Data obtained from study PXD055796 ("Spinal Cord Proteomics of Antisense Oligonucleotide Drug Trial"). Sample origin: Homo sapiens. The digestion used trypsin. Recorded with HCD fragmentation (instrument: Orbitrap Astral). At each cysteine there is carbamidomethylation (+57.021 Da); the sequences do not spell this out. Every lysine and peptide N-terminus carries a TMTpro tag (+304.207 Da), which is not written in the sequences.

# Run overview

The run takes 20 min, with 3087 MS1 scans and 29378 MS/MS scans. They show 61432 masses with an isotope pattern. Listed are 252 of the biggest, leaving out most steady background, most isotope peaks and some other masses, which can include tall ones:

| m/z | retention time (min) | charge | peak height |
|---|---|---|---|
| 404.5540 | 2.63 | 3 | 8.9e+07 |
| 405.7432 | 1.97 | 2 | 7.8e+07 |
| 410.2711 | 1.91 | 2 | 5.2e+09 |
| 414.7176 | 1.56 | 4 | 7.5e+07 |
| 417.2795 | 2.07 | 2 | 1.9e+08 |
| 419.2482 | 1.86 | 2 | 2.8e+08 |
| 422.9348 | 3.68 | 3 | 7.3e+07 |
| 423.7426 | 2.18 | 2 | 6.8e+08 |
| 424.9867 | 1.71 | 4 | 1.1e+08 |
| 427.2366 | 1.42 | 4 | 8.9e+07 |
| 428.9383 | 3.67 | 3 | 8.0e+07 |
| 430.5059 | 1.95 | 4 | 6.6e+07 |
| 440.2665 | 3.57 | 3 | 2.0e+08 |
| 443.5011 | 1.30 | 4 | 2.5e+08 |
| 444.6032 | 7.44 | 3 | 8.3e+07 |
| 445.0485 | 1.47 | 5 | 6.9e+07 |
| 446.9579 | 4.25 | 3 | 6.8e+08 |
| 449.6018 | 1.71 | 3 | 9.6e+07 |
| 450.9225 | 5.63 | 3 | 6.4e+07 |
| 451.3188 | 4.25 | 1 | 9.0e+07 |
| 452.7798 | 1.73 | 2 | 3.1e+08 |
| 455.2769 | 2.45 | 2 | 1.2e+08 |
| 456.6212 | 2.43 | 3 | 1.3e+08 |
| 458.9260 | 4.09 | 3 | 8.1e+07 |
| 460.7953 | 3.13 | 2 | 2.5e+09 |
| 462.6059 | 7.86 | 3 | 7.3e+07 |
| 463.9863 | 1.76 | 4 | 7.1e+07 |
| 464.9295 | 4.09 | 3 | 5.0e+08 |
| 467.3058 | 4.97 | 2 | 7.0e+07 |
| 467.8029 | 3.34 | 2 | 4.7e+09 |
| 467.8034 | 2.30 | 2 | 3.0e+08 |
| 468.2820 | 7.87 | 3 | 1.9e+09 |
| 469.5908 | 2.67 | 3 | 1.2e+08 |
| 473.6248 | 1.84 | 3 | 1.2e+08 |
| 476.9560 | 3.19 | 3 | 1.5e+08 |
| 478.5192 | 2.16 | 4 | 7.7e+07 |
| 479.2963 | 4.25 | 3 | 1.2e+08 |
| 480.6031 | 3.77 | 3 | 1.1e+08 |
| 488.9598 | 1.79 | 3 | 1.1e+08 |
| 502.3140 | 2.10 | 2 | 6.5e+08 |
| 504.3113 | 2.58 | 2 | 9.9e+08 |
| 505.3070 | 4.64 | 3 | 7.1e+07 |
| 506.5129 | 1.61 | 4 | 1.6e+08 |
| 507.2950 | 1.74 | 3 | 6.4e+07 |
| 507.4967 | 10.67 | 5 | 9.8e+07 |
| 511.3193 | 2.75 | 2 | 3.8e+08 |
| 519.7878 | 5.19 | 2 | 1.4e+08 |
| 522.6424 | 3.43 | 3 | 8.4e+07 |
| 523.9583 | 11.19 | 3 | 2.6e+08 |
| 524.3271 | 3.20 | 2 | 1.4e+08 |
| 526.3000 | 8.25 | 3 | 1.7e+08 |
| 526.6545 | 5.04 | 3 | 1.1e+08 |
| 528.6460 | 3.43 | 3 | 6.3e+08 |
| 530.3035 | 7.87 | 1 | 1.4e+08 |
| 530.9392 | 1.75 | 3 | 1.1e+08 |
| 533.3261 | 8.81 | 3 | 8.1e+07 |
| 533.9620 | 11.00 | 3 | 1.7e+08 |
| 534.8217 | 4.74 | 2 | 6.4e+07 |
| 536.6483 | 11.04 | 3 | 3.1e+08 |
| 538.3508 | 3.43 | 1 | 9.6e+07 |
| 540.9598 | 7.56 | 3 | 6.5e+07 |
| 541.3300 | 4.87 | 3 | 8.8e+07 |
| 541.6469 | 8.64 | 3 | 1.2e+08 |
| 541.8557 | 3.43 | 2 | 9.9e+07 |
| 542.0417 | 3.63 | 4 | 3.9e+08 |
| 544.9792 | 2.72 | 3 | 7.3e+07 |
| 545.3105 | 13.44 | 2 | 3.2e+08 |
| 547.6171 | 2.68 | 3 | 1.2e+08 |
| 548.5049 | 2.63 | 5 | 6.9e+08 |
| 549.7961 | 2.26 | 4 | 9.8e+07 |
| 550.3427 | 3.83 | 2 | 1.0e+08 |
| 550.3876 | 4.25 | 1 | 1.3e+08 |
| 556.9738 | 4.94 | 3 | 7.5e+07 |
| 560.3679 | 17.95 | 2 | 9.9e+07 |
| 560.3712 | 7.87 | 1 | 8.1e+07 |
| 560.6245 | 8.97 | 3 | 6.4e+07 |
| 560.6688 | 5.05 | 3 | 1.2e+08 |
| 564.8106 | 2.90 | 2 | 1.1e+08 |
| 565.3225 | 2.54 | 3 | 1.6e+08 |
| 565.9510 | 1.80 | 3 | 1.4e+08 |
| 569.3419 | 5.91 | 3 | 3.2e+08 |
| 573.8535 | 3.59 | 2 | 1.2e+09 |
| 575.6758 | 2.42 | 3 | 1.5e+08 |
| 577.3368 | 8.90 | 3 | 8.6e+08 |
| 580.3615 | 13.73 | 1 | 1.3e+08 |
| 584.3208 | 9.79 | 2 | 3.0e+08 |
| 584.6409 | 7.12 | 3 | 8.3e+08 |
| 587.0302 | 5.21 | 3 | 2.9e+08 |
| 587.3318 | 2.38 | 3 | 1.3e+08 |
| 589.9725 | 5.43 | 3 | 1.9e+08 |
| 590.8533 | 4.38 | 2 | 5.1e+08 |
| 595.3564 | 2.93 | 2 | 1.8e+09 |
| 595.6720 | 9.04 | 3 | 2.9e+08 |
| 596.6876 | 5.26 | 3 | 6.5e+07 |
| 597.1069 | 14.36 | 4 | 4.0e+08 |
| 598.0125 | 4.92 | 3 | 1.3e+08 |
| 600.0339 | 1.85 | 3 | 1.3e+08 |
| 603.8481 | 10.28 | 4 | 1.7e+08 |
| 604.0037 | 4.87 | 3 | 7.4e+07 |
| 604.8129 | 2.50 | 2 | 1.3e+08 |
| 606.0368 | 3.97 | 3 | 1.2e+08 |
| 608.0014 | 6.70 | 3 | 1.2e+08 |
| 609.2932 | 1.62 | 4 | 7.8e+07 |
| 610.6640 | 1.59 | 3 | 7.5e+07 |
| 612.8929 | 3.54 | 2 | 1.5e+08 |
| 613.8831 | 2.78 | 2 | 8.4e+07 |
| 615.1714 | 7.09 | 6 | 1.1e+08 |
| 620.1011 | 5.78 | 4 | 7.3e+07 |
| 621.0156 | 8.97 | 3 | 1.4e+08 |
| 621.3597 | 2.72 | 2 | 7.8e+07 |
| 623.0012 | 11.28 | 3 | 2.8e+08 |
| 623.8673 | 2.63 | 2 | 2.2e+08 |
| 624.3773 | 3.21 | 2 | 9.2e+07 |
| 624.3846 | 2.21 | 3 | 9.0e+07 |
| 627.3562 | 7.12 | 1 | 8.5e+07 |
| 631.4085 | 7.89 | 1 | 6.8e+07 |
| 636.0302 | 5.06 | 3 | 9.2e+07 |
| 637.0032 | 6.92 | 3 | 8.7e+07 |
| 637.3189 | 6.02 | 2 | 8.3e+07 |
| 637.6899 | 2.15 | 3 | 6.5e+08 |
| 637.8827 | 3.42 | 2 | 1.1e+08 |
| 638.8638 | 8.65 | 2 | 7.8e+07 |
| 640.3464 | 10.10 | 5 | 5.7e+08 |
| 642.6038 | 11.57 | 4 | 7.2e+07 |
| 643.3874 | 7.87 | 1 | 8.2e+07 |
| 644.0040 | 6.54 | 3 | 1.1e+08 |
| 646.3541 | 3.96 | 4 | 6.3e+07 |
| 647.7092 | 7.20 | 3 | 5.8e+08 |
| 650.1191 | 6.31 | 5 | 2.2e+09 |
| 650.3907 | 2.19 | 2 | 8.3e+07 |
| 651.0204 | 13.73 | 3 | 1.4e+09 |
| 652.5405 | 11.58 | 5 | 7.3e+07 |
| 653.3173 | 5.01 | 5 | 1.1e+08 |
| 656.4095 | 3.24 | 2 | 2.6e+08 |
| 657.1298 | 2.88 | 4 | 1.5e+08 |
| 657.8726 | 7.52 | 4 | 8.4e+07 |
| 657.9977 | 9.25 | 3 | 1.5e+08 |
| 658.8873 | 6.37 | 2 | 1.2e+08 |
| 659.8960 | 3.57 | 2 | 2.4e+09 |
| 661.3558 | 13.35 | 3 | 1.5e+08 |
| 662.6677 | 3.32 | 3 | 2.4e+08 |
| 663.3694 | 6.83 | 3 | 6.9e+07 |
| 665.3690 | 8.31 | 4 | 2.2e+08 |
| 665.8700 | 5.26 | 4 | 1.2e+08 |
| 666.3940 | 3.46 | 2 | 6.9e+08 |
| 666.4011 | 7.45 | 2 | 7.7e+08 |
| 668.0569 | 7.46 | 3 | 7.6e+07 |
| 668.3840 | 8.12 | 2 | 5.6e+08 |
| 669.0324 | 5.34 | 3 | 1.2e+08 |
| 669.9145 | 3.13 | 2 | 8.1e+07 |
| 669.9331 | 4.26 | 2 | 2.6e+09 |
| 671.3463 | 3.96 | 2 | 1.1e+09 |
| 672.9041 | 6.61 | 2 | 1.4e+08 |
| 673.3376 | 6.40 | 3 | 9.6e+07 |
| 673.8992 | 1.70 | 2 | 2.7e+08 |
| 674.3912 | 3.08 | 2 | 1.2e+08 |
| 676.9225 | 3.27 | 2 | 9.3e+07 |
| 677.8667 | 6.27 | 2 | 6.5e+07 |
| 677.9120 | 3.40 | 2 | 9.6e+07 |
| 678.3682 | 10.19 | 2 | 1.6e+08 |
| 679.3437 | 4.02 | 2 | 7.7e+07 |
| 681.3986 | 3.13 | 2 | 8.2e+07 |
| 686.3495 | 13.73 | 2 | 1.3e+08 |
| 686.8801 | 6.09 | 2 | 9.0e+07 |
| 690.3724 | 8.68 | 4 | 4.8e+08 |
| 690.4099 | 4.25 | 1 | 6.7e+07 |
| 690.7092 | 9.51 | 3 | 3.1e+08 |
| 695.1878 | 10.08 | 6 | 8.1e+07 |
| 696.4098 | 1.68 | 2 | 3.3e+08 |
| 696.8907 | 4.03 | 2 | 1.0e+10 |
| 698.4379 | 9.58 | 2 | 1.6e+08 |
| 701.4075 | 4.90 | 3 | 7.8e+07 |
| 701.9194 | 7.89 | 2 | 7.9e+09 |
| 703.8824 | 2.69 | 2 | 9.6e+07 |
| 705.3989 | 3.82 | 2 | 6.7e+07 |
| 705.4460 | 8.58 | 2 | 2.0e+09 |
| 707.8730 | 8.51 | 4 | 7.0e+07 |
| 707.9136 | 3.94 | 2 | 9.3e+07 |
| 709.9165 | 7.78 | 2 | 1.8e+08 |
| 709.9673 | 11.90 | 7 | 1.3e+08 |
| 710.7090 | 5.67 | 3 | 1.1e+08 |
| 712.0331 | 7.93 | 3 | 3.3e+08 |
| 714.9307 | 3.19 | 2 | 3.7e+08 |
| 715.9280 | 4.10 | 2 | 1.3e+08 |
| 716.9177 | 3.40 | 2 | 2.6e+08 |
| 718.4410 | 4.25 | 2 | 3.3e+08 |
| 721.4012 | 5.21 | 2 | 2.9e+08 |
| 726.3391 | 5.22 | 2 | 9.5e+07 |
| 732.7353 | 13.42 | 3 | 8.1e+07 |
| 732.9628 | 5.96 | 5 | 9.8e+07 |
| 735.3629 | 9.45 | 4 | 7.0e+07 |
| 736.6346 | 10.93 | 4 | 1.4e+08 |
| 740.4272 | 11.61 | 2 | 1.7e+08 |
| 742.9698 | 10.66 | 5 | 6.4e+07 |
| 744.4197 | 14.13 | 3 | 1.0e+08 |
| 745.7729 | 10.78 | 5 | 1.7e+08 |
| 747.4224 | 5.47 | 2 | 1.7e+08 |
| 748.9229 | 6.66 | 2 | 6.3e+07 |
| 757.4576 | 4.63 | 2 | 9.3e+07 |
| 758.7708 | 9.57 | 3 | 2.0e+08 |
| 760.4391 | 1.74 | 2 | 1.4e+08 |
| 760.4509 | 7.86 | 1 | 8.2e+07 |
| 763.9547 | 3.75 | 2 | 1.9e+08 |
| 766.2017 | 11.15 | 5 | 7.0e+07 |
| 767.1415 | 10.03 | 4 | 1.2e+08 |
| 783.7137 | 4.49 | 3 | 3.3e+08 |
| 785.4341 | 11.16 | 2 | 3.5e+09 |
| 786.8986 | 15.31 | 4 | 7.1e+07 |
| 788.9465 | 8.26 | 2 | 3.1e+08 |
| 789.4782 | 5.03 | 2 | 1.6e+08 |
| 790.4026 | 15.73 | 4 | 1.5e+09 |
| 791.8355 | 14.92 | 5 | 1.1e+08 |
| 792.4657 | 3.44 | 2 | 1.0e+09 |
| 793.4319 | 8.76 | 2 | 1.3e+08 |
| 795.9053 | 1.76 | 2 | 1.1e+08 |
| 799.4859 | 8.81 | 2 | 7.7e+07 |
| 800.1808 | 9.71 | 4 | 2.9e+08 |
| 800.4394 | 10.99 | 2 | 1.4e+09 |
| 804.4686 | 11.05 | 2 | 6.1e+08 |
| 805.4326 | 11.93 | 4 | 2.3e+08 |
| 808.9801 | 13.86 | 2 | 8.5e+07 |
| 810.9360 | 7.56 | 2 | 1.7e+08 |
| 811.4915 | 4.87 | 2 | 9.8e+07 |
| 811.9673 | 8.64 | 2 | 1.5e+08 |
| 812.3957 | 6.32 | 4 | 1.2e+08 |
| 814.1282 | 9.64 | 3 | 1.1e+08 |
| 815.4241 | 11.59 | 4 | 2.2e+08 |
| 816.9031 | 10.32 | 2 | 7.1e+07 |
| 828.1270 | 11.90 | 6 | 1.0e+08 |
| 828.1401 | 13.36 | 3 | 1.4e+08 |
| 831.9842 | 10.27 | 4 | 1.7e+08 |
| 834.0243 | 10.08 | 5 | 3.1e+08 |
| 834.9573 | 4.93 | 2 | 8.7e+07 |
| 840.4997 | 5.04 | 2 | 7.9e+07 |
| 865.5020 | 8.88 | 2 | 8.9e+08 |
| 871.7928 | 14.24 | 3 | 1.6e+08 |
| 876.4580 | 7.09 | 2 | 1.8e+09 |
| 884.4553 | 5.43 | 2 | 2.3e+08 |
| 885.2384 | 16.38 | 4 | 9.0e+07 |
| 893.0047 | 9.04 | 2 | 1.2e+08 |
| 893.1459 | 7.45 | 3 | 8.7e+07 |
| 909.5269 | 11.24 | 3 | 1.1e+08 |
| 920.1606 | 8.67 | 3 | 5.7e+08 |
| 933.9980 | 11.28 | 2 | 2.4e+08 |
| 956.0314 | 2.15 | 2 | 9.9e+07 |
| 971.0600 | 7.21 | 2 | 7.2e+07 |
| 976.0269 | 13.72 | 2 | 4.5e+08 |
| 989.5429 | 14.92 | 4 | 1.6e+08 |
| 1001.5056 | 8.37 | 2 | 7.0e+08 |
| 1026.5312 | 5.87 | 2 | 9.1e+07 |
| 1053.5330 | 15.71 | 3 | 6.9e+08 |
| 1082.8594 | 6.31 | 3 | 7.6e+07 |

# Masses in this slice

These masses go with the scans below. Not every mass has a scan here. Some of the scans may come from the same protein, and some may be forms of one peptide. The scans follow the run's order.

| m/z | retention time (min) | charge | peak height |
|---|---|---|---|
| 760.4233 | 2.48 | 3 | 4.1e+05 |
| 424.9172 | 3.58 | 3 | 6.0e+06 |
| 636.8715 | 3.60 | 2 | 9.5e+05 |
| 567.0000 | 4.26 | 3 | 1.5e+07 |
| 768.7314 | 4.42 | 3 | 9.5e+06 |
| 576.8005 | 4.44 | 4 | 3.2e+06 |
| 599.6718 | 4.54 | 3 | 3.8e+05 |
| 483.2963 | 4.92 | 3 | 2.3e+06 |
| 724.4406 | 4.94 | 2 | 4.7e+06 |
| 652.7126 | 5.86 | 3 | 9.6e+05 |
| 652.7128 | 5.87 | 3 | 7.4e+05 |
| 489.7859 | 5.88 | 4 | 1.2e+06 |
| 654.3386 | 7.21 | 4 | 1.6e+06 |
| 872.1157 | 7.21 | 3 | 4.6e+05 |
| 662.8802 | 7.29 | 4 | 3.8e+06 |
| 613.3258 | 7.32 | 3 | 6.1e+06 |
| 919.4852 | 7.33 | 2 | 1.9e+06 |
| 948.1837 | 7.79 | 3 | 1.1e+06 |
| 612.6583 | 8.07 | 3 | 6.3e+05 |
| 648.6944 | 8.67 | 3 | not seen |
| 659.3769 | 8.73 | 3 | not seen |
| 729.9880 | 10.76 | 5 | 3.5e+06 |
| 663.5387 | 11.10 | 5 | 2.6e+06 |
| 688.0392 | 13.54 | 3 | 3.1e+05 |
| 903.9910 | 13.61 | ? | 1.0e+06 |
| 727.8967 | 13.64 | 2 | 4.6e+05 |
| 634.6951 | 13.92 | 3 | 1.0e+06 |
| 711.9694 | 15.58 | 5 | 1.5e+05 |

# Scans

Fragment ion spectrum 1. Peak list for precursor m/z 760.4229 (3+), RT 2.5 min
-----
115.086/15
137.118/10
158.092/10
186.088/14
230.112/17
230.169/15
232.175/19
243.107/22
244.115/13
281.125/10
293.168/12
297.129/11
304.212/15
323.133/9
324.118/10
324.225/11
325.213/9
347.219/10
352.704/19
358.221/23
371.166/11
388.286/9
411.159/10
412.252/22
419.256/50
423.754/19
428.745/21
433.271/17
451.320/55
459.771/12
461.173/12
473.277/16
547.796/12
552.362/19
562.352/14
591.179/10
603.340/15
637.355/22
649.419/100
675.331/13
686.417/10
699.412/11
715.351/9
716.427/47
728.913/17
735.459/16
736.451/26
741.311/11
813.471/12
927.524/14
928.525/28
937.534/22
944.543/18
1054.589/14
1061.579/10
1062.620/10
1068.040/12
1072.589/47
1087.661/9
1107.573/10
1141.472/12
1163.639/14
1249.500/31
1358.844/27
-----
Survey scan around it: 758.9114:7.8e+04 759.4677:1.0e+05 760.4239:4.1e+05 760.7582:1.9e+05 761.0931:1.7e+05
Peak assignments:
* 243.107 = internal-GGQ
* 325.213 = y3^2
* 419.256 = b1
* 423.754 = y5-H2O^2
* 451.320 = y1
* 552.362 = y2
* 603.340 = b3
* 649.419 = y3
* 716.427 = b4
* 736.451 = y4
* 1054.589 = b7-H2O
Rank 1: NPSLRAQ[Deamidated]GGQTQSPTK - 0.30 / NPSLRAQGGQTQ[Deamidated]SPTK - 0.20 / NPSLRAQGGQ[Deamidated]TQSPTK - 0.15 / something else - 0.35
Source protein: Adenylyl cyclase-associated protein 2 (CAP2, P40123), if the peptide is right

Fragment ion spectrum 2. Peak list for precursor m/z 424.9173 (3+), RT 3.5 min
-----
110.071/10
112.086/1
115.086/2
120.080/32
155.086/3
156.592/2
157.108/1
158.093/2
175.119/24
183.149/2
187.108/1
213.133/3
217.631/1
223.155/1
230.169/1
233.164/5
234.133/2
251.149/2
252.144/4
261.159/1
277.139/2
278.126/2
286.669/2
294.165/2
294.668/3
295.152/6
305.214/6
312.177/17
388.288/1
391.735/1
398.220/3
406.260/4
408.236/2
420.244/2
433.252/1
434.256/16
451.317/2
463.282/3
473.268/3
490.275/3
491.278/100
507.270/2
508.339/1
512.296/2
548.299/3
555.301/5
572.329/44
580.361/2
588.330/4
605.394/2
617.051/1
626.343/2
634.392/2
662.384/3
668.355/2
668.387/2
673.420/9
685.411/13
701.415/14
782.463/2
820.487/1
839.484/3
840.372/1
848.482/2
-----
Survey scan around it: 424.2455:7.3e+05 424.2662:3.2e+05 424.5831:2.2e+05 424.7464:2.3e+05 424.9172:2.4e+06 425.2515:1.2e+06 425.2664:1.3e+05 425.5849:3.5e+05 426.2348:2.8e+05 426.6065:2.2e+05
Peak assignments:
* 110.071 = immonium H
* 112.086 = immonium R-NH3
* 120.080 = immonium F
* 156.592 = y2^2
* 157.108 = y1-H2O
* 158.093 = y1-NH3
* 175.119 = y1
* 213.133 = y3^2
* 223.155 = internal-IH-CO
* 233.164 = internal-LF-CO
* 251.149 = internal-IH
* 261.159 = internal-LF
* 286.669 = y4^2
* 294.165 = y2-H2O
* 295.152 = y2-NH3
* 305.214 = intact tag
* 312.177 = y2
* 391.735 = y6^2
* 398.220 = internal-FIH
* 406.260 = a1
* 408.236 = y3-NH3
* 420.244 = y7^2
* 434.256 = b1
* 463.282 = a2
* 473.268 = b2-H2O
* 491.278 = b2
* 555.301 = y4-NH3
* 572.329 = y4
* 588.330 = b3
* 668.387 = y5-NH3
* 673.420 = a4
* 685.411 = y5
* 701.415 = b4
* 782.463 = y6
* 820.487 = a5
* 839.484 = y7
* 848.482 = b5
Rank 1: EGPLFIHR - 0.99
Source protein: Ras GTPase-activating protein 4 (RASA4, O43374) (or a close relative)

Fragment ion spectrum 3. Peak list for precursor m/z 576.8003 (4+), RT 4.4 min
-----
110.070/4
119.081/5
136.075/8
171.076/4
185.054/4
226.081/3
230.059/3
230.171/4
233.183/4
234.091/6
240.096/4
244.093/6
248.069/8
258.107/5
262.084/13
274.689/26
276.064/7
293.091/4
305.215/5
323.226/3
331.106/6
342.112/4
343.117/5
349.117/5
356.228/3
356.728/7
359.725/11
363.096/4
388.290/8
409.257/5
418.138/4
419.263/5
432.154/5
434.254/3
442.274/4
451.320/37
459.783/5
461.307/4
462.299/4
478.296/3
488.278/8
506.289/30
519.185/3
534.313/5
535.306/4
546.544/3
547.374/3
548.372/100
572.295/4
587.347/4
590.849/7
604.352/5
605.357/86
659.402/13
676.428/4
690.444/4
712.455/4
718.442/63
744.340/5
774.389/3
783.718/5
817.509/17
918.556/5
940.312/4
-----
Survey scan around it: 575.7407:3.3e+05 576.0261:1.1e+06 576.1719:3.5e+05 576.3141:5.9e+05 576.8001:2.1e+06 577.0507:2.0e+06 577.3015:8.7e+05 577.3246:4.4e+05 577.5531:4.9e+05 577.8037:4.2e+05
Peak assignments:
* 230.059 = internal-CS-H2O
* 234.091 = internal-TC-CO
* 244.093 = internal-DQ
* 248.069 = internal-CS
* 262.084 = internal-TC
* 274.689 = y2^2
* 276.064 = internal-CD
* 305.215 = intact tag
* 331.106 = internal-TCS-H2O
* 349.117 = internal-TCS
* 363.096 = internal-SCD
* 451.320 = y1
* 478.296 = a3
* 488.278 = b3-H2O
* 506.289 = b3
* 548.372 = y2
* 572.295 = precursor-H2O^4
* 587.347 = b4-H2O
* 605.357 = b4
* 659.402 = y3-NH3
* 676.428 = y3
* 690.444 = a5
* 718.442 = b5
* 744.340 = y10^2
* 817.509 = b6
* 918.556 = b7
Rank 1: GGSVLVTCSTSCDQPK - 0.99
Source protein: Intercellular adhesion molecule 1 (ICAM1, P05362)

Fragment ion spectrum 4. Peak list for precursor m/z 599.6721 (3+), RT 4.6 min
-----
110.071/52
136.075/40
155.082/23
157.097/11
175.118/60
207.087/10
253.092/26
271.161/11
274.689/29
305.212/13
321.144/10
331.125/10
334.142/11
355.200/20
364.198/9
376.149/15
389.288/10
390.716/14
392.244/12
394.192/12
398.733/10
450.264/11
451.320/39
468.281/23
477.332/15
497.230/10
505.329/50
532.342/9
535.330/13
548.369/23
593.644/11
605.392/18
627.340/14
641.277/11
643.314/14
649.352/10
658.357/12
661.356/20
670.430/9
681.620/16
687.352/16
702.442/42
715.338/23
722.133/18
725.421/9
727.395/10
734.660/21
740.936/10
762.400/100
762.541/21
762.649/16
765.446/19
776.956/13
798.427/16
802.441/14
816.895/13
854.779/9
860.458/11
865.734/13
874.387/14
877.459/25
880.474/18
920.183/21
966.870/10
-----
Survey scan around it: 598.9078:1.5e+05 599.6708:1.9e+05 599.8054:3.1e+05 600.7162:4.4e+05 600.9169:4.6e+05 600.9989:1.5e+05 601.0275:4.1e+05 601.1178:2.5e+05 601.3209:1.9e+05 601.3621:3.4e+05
Peak assignments:
* 136.075 = immonium Y
* 274.689 = y2^2
* 305.212 = intact tag
* 331.125 = internal-DQS
* 376.149 = internal-PYD
* 392.244 = b1
* 450.264 = y6-H2O^2
* 451.320 = y1
* 477.332 = a2
* 505.329 = b2
* 548.369 = y2
* 605.392 = y3
* 702.442 = y4
* 765.446 = b4
* 880.474 = b5
Rank 1: SIPYDQSPGPK - 0.99
Source protein: Growth hormone-inducible transmembrane protein (GHITM, Q9H3K2)

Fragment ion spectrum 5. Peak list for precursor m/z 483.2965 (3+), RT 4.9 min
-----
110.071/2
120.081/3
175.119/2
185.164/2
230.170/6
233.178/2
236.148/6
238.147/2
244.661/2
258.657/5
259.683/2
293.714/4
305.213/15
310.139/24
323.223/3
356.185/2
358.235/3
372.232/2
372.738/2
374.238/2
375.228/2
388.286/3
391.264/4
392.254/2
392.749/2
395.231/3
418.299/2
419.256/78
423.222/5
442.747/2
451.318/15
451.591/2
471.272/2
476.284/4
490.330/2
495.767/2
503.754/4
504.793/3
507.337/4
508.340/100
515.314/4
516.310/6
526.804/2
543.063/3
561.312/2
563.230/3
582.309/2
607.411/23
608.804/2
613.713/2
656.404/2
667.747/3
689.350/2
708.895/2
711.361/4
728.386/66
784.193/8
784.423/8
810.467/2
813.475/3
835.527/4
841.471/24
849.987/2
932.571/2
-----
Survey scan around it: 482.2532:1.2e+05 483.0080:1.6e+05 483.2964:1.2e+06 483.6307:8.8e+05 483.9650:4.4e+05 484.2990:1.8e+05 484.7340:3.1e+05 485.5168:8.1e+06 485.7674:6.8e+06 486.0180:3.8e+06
Peak assignments:
* 305.213 = intact tag
* 310.139 = internal-PPD
* 391.264 = a1
* 419.256 = b1
* 423.222 = internal-PPDI
* 451.318 = y1
* 490.330 = y2-H2O
* 508.340 = y2
* 515.314 = y7^2
* 516.310 = b2
* 607.411 = y3
* 711.361 = b4-NH3
* 728.386 = b4
* 813.475 = a5
* 835.527 = y5
* 841.471 = b5
* 932.571 = y6
Rank 1: NPPDIVGK - 0.99
Source protein: Myelin protein P0 (MPZ, P25189)

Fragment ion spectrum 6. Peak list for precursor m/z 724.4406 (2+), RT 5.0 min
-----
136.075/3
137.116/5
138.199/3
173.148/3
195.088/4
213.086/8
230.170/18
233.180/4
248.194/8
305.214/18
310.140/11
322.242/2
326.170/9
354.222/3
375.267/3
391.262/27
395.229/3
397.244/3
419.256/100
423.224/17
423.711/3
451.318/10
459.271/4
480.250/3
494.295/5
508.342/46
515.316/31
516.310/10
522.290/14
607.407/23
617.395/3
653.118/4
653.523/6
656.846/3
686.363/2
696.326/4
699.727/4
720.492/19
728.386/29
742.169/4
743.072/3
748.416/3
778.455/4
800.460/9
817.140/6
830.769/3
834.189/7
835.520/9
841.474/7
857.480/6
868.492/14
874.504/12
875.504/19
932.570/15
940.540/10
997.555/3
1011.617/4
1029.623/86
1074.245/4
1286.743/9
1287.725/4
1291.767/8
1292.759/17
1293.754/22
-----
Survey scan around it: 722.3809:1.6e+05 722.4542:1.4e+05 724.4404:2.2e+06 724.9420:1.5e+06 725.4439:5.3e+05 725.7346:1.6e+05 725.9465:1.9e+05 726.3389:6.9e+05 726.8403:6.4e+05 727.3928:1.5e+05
Same neutral mass as scan 5, at another charge and at about the same time. The peaks in common include scan 5's b4, b5, y1, y2, y3, y5, y6 and y7^2.
Peak assignments:
* 213.086 = internal-PD
* 305.214 = intact tag
* 310.140 = internal-PPD
* 326.170 = internal-PDI
* 391.262 = a1
* 419.256 = b1
* 423.224 = internal-PPDI
* 451.318 = y1
* 508.342 = y2
* 515.316 = y7^2
* 516.310 = b2
* 522.290 = internal-PPDIV
* 607.407 = y3
* 720.492 = y4
* 728.386 = b4
* 835.520 = y5
* 841.474 = b5
* 932.570 = y6
* 940.540 = b6
* 997.555 = b7
* 1011.617 = y7-H2O
* 1029.623 = y7
Rank 1: NPPDIVGK - 0.99
Source protein: Myelin protein P0 (MPZ, P25189)

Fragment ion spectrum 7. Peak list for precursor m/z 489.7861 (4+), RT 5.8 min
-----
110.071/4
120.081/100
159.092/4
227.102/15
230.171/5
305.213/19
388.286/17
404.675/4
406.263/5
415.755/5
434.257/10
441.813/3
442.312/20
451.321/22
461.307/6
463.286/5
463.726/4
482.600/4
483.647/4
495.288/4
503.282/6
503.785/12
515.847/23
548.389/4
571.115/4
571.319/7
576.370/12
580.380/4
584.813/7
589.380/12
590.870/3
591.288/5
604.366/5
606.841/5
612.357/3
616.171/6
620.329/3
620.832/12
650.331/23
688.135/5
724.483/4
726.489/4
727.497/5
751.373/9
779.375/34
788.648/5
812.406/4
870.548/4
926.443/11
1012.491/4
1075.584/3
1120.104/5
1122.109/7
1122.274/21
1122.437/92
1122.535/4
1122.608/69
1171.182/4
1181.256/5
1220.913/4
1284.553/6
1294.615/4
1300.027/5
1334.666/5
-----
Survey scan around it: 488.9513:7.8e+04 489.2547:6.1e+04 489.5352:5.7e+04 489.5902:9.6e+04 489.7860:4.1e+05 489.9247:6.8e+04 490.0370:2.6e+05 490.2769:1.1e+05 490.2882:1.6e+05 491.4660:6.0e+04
Peak assignments:
* 120.081 = immonium F
* 305.213 = intact tag
* 406.263 = a1
* 434.257 = b1
* 442.312 = y2^2
* 451.321 = y1
* 515.847 = y3^2
* 589.380 = y4^2
* 650.331 = b3
* 751.373 = a4
* 779.375 = b4
* 926.443 = b5
Rank 1: ETDEFFKK - 0.99
Source protein: Na(+)/H(+) exchange regulatory cofactor NHE-RF1 (NHERF1, O14745)

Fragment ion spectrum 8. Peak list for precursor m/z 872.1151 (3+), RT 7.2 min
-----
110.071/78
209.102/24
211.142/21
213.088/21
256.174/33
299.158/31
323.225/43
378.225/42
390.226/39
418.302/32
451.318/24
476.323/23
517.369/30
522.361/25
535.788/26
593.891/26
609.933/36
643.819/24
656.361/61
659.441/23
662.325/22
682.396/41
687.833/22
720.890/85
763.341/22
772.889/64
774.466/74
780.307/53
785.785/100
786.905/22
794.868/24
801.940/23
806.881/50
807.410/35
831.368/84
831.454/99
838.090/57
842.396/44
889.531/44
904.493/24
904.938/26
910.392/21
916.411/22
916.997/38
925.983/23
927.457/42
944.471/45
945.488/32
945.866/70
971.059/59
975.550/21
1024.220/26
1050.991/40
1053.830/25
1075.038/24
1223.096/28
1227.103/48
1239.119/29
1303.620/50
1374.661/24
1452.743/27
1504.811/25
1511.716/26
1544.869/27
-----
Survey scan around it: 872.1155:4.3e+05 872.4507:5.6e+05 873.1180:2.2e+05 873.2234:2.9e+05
Peak assignments:
* 110.071 = immonium H
* 418.302 = b1
* 656.361 = b10^2
* 659.441 = b4
* 687.833 = y12^2
* 720.890 = b11^2
* 774.466 = b5
* 806.881 = y14^2
* 807.410 = y7
* 944.471 = y8
* 1303.620 = y11
* 1374.661 = y12
* 1511.716 = y13
Rank 1: ILAGDVETHAEMVHSAFQAQR - 0.99
Source protein: Adenylyl cyclase-associated protein 2 (CAP2, P40123)

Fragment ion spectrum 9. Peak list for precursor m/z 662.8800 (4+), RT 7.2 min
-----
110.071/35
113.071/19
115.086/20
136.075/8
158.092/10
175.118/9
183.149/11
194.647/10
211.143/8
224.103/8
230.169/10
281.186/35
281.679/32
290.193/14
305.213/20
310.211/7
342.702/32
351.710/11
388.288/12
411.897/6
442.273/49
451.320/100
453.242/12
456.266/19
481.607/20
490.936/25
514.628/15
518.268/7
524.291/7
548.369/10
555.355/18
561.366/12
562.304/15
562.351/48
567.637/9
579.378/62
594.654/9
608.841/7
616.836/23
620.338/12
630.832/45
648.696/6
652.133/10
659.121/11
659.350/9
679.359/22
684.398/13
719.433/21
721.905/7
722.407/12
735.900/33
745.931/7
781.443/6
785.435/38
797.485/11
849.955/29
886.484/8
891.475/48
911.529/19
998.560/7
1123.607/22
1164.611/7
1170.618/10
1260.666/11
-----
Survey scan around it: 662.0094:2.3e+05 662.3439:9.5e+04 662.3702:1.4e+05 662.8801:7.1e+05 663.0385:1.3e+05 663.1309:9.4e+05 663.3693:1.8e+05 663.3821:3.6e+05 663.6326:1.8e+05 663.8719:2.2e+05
Peak assignments:
* 110.071 = immonium H
* 183.149 = internal-PI-CO
* 211.143 = internal-PI
* 281.679 = y2-NH3^2
* 290.193 = y2^2
* 305.213 = intact tag
* 310.211 = internal-PIV
* 342.702 = b3^2
* 442.273 = b1
* 451.320 = y1
* 453.242 = b9^3
* 456.266 = b5^2
* 490.936 = b10^3
* 555.355 = b2
* 561.366 = y2-H2O
* 562.304 = b7^2
* 562.351 = y2-NH3
* 579.378 = y2
* 630.832 = b8^2
* 659.350 = internal-PDHPIV
* 679.359 = b9^2
* 684.398 = b3
* 735.900 = b10^2
* 785.435 = b11^2
* 797.485 = b4
* 849.955 = b12^2
* 891.475 = b13-H2O^2
* 911.529 = b5
* 1123.607 = b7
* 1260.666 = b8
Rank 1: HLEINPDHPIVETLRQK selected as M+1 - 0.50 / HLEINPDHPIVETLRQ[Deamidated]K - 0.35
Source protein: Heat shock protein HSP 90-beta (HSP90AB1, P08238)

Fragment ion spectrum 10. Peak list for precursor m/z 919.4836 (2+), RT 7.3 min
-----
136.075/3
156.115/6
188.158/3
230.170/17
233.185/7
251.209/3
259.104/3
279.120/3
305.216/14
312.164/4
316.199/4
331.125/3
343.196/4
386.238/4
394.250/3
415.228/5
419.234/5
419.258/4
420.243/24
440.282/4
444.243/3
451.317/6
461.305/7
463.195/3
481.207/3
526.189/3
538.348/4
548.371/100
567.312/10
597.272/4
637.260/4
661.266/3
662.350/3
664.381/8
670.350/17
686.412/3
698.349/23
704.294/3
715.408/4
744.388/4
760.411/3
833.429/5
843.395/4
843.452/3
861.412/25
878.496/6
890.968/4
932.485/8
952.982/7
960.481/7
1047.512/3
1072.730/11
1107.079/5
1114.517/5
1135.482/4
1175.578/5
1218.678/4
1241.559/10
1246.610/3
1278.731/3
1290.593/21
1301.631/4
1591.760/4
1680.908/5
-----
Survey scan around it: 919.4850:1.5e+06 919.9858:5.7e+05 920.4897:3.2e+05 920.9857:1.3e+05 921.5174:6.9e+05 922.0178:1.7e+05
Peak assignments:
* 136.075 = immonium Y
* 305.216 = intact tag
* 331.125 = internal-SQD
* 420.243 = b1
* 451.317 = y1
* 481.207 = internal-MYVS
* 548.371 = y2
* 567.312 = b2
* 670.350 = a3
* 698.349 = b3
* 843.395 = b4-H2O
* 861.412 = b4
* 878.496 = y5
* 932.485 = a5
* 960.481 = b5
* 1047.512 = b6
* 1175.578 = b7
* 1290.593 = b8
Rank 1: DFMYVSQDPK - 0.99
Source protein: Trifunctional enzyme subunit beta, mitochondrial (HADHB, P55084)

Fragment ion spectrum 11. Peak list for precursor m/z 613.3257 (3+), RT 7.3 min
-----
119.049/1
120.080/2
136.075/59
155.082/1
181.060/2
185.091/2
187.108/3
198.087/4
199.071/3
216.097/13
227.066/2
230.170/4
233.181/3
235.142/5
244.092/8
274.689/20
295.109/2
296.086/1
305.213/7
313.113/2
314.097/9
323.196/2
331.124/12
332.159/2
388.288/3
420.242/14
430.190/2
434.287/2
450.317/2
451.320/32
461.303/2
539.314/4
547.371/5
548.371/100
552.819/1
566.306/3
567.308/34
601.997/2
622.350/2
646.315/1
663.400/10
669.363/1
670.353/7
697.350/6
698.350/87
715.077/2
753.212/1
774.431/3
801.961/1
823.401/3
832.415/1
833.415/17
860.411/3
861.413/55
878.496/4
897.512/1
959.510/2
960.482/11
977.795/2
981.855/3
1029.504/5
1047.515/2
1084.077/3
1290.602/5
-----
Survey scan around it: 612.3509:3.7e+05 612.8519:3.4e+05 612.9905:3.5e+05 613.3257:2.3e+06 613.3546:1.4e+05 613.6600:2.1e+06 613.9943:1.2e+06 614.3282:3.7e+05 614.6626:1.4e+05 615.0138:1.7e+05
Same neutral mass as scan 10, at another charge and at about the same time. Recurring here: scan 10's b3, b4, b5, b6, b8, y1, y2 and y5.
Peak assignments:
* 120.080 = immonium F
* 136.075 = immonium Y
* 187.108 = internal-VS
* 198.087 = internal-SQ-H2O
* 216.097 = internal-SQ
* 244.092 = internal-QD
* 274.689 = y2^2
* 295.109 = internal-MY
* 305.213 = intact tag
* 313.113 = internal-SQD-H2O
* 323.196 = y3-H2O^2
* 331.124 = internal-SQD
* 420.242 = b1
* 430.190 = internal-VSQD
* 451.320 = y1
* 539.314 = a2
* 548.371 = y2
* 567.308 = b2
* 663.400 = y3
* 670.353 = a3
* 698.350 = b3
* 774.431 = y4-NH3
* 833.415 = a4
* 861.413 = b4
* 878.496 = y5
* 960.482 = b5
* 1029.504 = b6-H2O
* 1047.515 = b6
* 1290.602 = b8
Rank 1: DFMYVSQDPK - 0.99
Source protein: Trifunctional enzyme subunit beta, mitochondrial (HADHB, P55084)

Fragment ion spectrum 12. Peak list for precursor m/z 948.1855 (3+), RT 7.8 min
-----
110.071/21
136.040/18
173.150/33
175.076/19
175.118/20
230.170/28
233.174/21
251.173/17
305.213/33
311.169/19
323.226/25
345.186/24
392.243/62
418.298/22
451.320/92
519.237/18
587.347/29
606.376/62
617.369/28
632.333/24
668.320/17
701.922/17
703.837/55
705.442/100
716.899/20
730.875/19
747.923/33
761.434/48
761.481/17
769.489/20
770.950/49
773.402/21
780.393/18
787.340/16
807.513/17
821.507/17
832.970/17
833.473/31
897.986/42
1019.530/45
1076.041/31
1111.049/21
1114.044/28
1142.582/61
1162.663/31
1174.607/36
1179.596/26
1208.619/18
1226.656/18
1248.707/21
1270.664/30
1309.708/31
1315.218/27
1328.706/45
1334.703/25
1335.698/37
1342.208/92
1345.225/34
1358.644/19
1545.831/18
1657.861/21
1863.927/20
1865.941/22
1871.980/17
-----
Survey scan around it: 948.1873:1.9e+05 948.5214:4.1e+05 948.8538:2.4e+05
Peak assignments:
* 305.213 = intact tag
* 392.243 = b1
* 451.320 = y1
* 606.376 = b3
* 705.442 = b4
* 747.923 = y11^2
* 821.507 = y5
* 832.970 = y13^2
* 833.473 = y13^2 isotope
* 1076.041 = b17^2
Rank 1: SITVTQDEGIRPSTTMEGLAK - 0.90
Source protein: 3-ketoacyl-CoA thiolase, peroxisomal (ACAA1, P09110)

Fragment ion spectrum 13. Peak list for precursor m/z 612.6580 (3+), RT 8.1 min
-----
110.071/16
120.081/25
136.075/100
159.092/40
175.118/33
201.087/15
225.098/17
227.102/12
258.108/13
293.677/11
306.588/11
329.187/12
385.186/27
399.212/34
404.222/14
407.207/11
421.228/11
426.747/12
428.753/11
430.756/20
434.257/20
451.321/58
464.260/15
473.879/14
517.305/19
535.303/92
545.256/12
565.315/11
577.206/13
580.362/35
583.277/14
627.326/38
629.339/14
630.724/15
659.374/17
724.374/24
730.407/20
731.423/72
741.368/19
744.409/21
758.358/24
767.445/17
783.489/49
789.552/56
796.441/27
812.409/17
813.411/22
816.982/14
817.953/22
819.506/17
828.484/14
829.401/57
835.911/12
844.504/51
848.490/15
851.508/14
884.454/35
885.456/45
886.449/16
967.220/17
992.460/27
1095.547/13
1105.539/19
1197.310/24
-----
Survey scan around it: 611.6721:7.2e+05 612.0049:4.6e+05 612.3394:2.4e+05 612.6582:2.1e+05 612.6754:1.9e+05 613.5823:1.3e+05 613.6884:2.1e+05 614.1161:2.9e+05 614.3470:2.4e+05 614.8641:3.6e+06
Peak assignments:
* 110.071 = immonium H
* 136.075 = immonium Y
* 175.118 = y1
* 399.212 = y3
* 434.257 = b1
* 535.303 = b2
* 627.326 = y5
* 731.423 = b4
* 758.358 = y6
* 829.401 = y7
* 844.504 = b5
* 992.460 = y8
* 1105.539 = y9
Rank 1: Q[Deamidated]TPVLYAMLDHSR - 0.99
Source protein: Myelin protein P0 (MPZ, P25189)

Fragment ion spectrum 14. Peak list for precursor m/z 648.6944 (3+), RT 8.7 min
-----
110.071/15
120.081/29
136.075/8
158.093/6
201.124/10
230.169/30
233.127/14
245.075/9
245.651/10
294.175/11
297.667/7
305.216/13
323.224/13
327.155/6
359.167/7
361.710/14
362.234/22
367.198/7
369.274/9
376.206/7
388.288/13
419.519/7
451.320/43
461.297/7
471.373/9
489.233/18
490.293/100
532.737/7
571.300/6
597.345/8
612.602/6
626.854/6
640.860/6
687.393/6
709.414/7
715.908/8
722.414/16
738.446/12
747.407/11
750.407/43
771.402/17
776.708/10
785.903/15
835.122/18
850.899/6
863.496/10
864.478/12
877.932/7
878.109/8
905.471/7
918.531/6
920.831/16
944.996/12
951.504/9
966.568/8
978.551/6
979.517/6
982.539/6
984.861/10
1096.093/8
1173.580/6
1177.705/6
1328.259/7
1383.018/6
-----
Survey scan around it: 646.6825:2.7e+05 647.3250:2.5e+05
Peak assignments:
* 120.081 = immonium F
* 136.075 = immonium Y
* 305.216 = intact tag
* 362.234 = b1
* 451.320 = y1
* 489.233 = internal-PYID
* 490.293 = b2
* 722.414 = a4
* 738.446 = y4
* 750.407 = b4
* 863.496 = b5
* 966.568 = y6
Rank 1: GQPYIDEVGT[Dehydrated]FK - 0.80 / something else - 0.20
Source protein: Myelin protein P0 (MPZ, P25189), if the peptide is right

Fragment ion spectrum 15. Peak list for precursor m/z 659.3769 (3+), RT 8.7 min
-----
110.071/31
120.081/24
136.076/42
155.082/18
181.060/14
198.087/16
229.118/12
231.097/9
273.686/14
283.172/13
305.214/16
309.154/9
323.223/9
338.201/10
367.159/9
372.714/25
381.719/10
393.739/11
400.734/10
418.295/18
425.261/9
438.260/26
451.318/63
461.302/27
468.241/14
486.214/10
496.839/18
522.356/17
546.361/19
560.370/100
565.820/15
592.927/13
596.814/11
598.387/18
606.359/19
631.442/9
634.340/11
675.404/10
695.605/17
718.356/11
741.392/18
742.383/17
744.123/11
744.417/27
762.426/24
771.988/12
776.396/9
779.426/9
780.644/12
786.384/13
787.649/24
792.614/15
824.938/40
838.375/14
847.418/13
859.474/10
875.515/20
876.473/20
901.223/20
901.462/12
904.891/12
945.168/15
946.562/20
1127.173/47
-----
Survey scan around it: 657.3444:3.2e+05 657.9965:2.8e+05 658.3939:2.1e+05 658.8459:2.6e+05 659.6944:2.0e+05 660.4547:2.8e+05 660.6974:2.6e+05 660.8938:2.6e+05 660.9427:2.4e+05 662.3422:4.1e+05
Peak assignments:
* 120.081 = immonium F
* 305.214 = intact tag
* 418.295 = b1
* 451.318 = y1
* 546.361 = b2
* 598.387 = y2
* 675.404 = b3
* 744.417 = b4-H2O
* 762.426 = b4
* 875.515 = b5
* 946.562 = b6
Rank 1: LQESLATTETFK - 0.99
Source protein: Long-chain fatty acid transport protein 3 (SLC27A3, Q5K4L6)

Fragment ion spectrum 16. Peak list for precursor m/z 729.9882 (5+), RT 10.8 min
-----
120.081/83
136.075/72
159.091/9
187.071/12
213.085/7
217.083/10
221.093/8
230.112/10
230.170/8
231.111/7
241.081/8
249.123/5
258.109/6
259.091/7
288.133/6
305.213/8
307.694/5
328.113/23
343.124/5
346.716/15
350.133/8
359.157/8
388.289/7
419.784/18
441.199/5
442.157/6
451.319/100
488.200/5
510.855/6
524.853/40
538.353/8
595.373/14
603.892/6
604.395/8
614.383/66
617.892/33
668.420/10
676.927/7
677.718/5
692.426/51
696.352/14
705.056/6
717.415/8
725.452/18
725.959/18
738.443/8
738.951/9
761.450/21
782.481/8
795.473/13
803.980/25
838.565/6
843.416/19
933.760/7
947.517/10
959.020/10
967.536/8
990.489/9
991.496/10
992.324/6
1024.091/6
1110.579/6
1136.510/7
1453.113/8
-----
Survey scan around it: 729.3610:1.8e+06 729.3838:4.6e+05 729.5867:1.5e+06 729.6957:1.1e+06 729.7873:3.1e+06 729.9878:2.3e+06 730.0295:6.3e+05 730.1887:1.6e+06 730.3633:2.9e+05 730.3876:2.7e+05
Peak assignments:
* 120.081 = immonium F
* 136.075 = immonium Y
* 159.091 = immonium W
* 187.071 = internal-GE
* 213.085 = internal-N[Deamidated]P
* 221.093 = internal-YG
* 230.112 = internal-TQ
* 241.081 = internal-EE-H2O
* 258.109 = internal-QE
* 259.091 = internal-EE
* 288.133 = internal-WT
* 305.213 = intact tag
* 307.694 = y2^2
* 328.113 = internal-N[Deamidated]PD
* 350.133 = internal-EYG
* 359.157 = internal-TQE
* 419.784 = b2^2
* 441.199 = internal-PDDI
* 451.319 = y1
* 488.200 = internal-TQEE
* 524.853 = b4^2
* 614.383 = y2
* 617.892 = b5^2
* 668.420 = b6^2
* 761.450 = y3
* 795.473 = b8-NH3^2
* 803.980 = b8^2
* 838.565 = b2
* 947.517 = y5
* 959.020 = b11-NH3^2
* 967.536 = b11^2
* 1110.579 = y6
Rank 1: TKPIWTRN[Deamidated]PDDITQEEYGEFYK selected as M+2 - 0.85 / something else - 0.15
Source protein: Heat shock protein HSP 90-beta (HSP90AB1, P08238)

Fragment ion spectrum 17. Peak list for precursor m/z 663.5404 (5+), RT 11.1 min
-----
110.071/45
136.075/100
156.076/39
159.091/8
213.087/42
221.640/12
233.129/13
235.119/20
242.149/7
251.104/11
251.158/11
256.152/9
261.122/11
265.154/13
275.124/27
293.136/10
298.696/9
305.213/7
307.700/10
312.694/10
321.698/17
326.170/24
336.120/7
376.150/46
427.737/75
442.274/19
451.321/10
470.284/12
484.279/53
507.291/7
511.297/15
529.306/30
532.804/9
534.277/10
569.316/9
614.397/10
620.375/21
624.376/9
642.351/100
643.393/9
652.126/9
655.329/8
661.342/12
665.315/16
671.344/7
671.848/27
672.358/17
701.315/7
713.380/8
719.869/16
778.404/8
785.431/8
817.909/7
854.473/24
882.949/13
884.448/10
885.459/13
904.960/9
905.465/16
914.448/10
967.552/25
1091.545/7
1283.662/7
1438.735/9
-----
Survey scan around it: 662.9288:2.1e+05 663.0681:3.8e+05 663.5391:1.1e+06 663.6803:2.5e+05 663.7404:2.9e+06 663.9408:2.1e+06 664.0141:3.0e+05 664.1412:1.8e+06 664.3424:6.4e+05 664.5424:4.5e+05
Peak assignments:
* 110.071 = immonium H
* 136.075 = y3^3
* 156.076 = y1
* 213.087 = internal-PD
* 221.640 = b1^2
* 233.129 = internal-PY-CO
* 235.119 = internal-PH
* 242.149 = internal-QI
* 256.152 = b2-H2O^2
* 261.122 = internal-PY
* 265.154 = b2^2
* 275.124 = y2-H2O
* 293.136 = y2
* 305.213 = intact tag
* 312.694 = b3-H2O^2
* 321.698 = b3^2
* 326.170 = internal-LPD
* 336.120 = internal-DYG
* 376.150 = internal-PYD
* 427.737 = b5^2
* 442.274 = b1
* 484.279 = b6^2
* 511.297 = b2-H2O
* 529.306 = b2
* 532.804 = b7^2
* 534.277 = y4
* 614.397 = a3
* 624.376 = b3-H2O
* 661.342 = internal-PHINAQ
* 665.315 = y5
* 671.344 = y11^2
* 671.848 = b9^2
* 701.315 = internal-PDLPYD
* 719.869 = y12^2
* 778.404 = y6
* 854.473 = b5
* 904.960 = y16^2
* 905.465 = y16^2 isotope
* 967.552 = b6
* 1091.545 = y9
* 1438.735 = y12
Rank 1: HSLPDLPYDYGALEPHINAQIMQLHH - 0.99
Source protein: Superoxide dismutase [Mn], mitochondrial (SOD2, P04179)

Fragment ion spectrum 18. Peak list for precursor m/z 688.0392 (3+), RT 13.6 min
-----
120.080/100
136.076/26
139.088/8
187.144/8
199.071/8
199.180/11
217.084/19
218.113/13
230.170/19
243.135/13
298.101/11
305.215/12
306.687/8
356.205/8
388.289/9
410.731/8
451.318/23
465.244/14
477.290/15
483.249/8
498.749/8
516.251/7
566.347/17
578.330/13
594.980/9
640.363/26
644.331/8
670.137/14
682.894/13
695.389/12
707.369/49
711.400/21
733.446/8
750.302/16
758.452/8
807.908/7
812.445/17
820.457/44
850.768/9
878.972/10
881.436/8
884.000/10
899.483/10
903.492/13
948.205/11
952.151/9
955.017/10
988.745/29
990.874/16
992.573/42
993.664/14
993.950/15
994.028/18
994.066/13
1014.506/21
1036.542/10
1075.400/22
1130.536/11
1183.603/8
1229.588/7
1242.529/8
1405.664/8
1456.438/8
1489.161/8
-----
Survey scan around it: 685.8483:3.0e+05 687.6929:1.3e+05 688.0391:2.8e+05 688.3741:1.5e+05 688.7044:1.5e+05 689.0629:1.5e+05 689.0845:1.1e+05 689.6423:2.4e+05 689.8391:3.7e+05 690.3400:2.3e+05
Peak assignments:
* 120.080 = immonium F
* 305.215 = intact tag
* 451.318 = y1
* 465.244 = b1
* 566.347 = y2
* 578.330 = b2
* 695.389 = y3
* 707.369 = b3
* 820.457 = b4
* 1036.542 = b6-H2O
* 1183.603 = b7
Rank 1: CLELFSELAEDK - 0.99
Source protein: Heat shock protein HSP 90-beta (HSP90AB1, P08238)

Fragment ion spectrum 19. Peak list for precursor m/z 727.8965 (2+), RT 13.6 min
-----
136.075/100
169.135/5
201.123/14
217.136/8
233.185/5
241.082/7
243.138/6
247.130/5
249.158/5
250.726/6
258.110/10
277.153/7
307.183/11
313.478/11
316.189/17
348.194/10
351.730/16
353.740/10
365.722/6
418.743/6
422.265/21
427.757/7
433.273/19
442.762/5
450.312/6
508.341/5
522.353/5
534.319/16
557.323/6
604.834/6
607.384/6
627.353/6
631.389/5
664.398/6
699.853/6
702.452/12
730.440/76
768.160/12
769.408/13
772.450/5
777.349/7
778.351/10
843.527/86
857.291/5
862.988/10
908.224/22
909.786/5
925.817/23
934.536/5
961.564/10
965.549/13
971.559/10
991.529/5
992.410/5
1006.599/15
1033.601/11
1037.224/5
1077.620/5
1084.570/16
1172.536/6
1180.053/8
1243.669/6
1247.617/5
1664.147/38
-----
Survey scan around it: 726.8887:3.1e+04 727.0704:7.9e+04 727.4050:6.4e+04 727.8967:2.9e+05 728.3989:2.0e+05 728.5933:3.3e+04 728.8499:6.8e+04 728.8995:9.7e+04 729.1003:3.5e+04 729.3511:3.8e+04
Peak assignments:
* 136.075 = immonium Y
* 247.130 = y2
* 348.194 = internal-LYA
* 433.273 = b1
* 534.319 = b2
* 730.440 = b4
* 843.527 = b5
* 1006.599 = b6
* 1077.620 = b7
Rank 1: QTPVLYAMLD - 0.99
Source protein: Myelin protein P0 (MPZ, P25189)

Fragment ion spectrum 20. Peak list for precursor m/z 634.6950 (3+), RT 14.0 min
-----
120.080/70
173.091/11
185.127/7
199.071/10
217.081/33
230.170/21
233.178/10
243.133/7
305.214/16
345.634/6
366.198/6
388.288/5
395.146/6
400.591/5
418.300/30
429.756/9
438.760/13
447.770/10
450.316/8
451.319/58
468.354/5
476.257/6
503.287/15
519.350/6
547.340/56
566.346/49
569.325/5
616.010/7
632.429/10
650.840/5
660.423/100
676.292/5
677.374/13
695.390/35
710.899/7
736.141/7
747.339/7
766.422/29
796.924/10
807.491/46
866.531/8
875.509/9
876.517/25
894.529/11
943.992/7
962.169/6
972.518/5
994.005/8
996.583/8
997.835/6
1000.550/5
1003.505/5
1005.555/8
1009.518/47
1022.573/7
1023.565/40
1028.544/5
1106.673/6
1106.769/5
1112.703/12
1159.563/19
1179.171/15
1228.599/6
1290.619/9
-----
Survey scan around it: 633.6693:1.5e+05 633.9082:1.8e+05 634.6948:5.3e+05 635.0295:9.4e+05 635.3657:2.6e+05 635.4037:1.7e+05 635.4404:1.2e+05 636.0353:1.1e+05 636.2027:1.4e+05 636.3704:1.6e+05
Relative to scan 18, this peptide measures about 160.03 Da lighter. Shared peaks include scan 18's y1, y2 and y3. Shifted by that mass: scan 18's b2 to 418.300 (b1 here), b3 to 547.340 (b2 here), b4 to 660.423 (b3 here), b7 to 1023.565 (b6 here).
Peak assignments:
* 120.080 = immonium F
* 185.127 = internal-LA
* 199.071 = internal-SE-H2O
* 217.081 = internal-SE
* 243.133 = internal-EL
* 305.214 = intact tag
* 418.300 = b1
* 451.319 = y1
* 519.350 = a2
* 547.340 = b2
* 566.346 = y2
* 632.429 = a3
* 660.423 = b3
* 677.374 = y3-H2O
* 695.390 = y3
* 766.422 = y4
* 807.491 = b4
* 866.531 = a5
* 876.517 = b5-H2O
* 894.529 = b5
* 1005.555 = b6-H2O
* 1023.565 = b6
Rank 1: LELFSELAEDK - 0.99
Source protein: Heat shock protein HSP 90-beta (HSP90AB1, P08238)

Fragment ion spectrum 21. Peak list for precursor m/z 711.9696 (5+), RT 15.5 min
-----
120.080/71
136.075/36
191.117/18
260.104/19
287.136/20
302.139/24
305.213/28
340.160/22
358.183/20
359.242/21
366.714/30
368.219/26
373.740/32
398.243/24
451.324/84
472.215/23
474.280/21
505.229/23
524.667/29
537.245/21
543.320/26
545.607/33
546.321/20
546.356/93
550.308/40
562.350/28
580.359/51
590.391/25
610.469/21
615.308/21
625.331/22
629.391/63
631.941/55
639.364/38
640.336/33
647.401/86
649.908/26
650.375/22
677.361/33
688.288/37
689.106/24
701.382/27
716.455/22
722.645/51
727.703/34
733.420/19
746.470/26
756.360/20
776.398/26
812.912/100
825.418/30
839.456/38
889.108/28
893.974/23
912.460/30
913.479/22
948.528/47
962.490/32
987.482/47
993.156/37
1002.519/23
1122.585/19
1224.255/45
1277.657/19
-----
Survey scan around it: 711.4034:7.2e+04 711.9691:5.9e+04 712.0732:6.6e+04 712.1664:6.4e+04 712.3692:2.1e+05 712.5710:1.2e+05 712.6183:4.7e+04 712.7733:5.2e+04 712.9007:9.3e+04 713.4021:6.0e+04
Peak assignments:
* 120.080 = immonium F
* 136.075 = immonium Y
* 287.136 = internal-ASQ
* 305.213 = intact tag
* 505.229 = internal-DIFE
* 546.356 = b3
* 562.350 = y2-H2O
* 580.359 = y2
* 629.391 = b4-H2O
* 647.401 = b4
* 746.470 = b5
* 839.456 = y4
* 948.528 = b7
* 1002.519 = y5
Rank 1: AGLTVSDVDIFEINEAFASQAAYCVEK - 0.90
Source protein: 3-ketoacyl-CoA thiolase, peroxisomal (ACAA1, P09110)

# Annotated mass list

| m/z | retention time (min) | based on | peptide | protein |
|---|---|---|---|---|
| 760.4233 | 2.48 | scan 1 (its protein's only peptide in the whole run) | NPSLRAQ[Deamidated]GGQTQSPTK (only a guess) | CAP2, if the peptide is right (rests on one peptide) |
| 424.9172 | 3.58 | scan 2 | EGPLFIHR | RASA4 (or a close relative) |
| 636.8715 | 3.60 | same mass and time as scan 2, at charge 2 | EGPLFIHR | RASA4 (or a close relative) |
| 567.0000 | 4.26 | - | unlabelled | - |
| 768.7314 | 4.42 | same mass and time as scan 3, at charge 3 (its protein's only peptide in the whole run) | GGSVLVTCSTSCDQPK | ICAM1 (rests on one peptide) |
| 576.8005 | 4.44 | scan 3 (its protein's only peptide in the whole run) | GGSVLVTCSTSCDQPK | ICAM1 (rests on one peptide) |
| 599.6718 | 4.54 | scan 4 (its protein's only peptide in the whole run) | SIPYDQSPGPK | GHITM (rests on one peptide) |
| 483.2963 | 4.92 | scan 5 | NPPDIVGK | MPZ |
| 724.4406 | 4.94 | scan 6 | NPPDIVGK | MPZ |
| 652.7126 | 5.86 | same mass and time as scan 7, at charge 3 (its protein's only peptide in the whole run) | ETDEFFKK | NHERF1 (rests on one peptide) |
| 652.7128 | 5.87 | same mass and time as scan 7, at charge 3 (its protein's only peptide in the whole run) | ETDEFFKK | NHERF1 (rests on one peptide) |
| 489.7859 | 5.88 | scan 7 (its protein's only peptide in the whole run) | ETDEFFKK | NHERF1 (rests on one peptide) |
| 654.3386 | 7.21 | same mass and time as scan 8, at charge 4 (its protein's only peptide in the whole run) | ILAGDVETHAEMVHSAFQAQR | CAP2 (rests on one peptide) |
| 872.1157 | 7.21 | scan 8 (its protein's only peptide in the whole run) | ILAGDVETHAEMVHSAFQAQR | CAP2 (rests on one peptide) |
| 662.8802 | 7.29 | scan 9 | HLEINPDHPIVETLRQK selected as M+1 (uncertain) | HSP90AB1 |
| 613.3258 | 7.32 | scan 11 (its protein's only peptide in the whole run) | DFMYVSQDPK | HADHB (rests on one peptide) |
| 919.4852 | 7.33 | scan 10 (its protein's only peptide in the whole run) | DFMYVSQDPK | HADHB (rests on one peptide) |
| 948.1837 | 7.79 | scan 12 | SITVTQDEGIRPSTTMEGLAK | ACAA1 |
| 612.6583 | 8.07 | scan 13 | Q[Deamidated]TPVLYAMLDHSR | MPZ |
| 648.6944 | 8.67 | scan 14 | GQPYIDEVGT[Dehydrated]FK (uncertain) | MPZ, if the peptide is right |
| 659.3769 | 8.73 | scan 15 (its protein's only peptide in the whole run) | LQESLATTETFK | SLC27A3 (rests on one peptide) |
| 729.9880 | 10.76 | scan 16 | TKPIWTRN[Deamidated]PDDITQEEYGEFYK selected as M+2 | HSP90AB1 |
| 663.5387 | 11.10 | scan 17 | HSLPDLPYDYGALEPHINAQIMQLHH | SOD2 |
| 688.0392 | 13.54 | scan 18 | CLELFSELAEDK | HSP90AB1 |
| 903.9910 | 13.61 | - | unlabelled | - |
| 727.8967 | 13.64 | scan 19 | QTPVLYAMLD | MPZ |
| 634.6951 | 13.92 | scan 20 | LELFSELAEDK | HSP90AB1 |
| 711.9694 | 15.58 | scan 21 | AGLTVSDVDIFEINEAFASQAAYCVEK | ACAA1 |

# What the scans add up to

- Scans 5, 6, 13 and 19: 3 peptides of Myelin protein P0 (MPZ, P25189). These scans cover residues 131-138 and 215-227 of its 248 residues. Scan 14 may belong here too.
- Scans 9, 16, 18 and 20: 4 peptides of Heat shock protein HSP 90-beta (HSP90AB1, P08238). These scans cover residues 285-306, 412-423 and 625-641 of its 724 residues.
- Scans 12 and 21: 2 peptides of 3-ketoacyl-CoA thiolase, peroxisomal (ACAA1, P09110). These scans cover residues 239-259 and 332-358 of its 424 residues.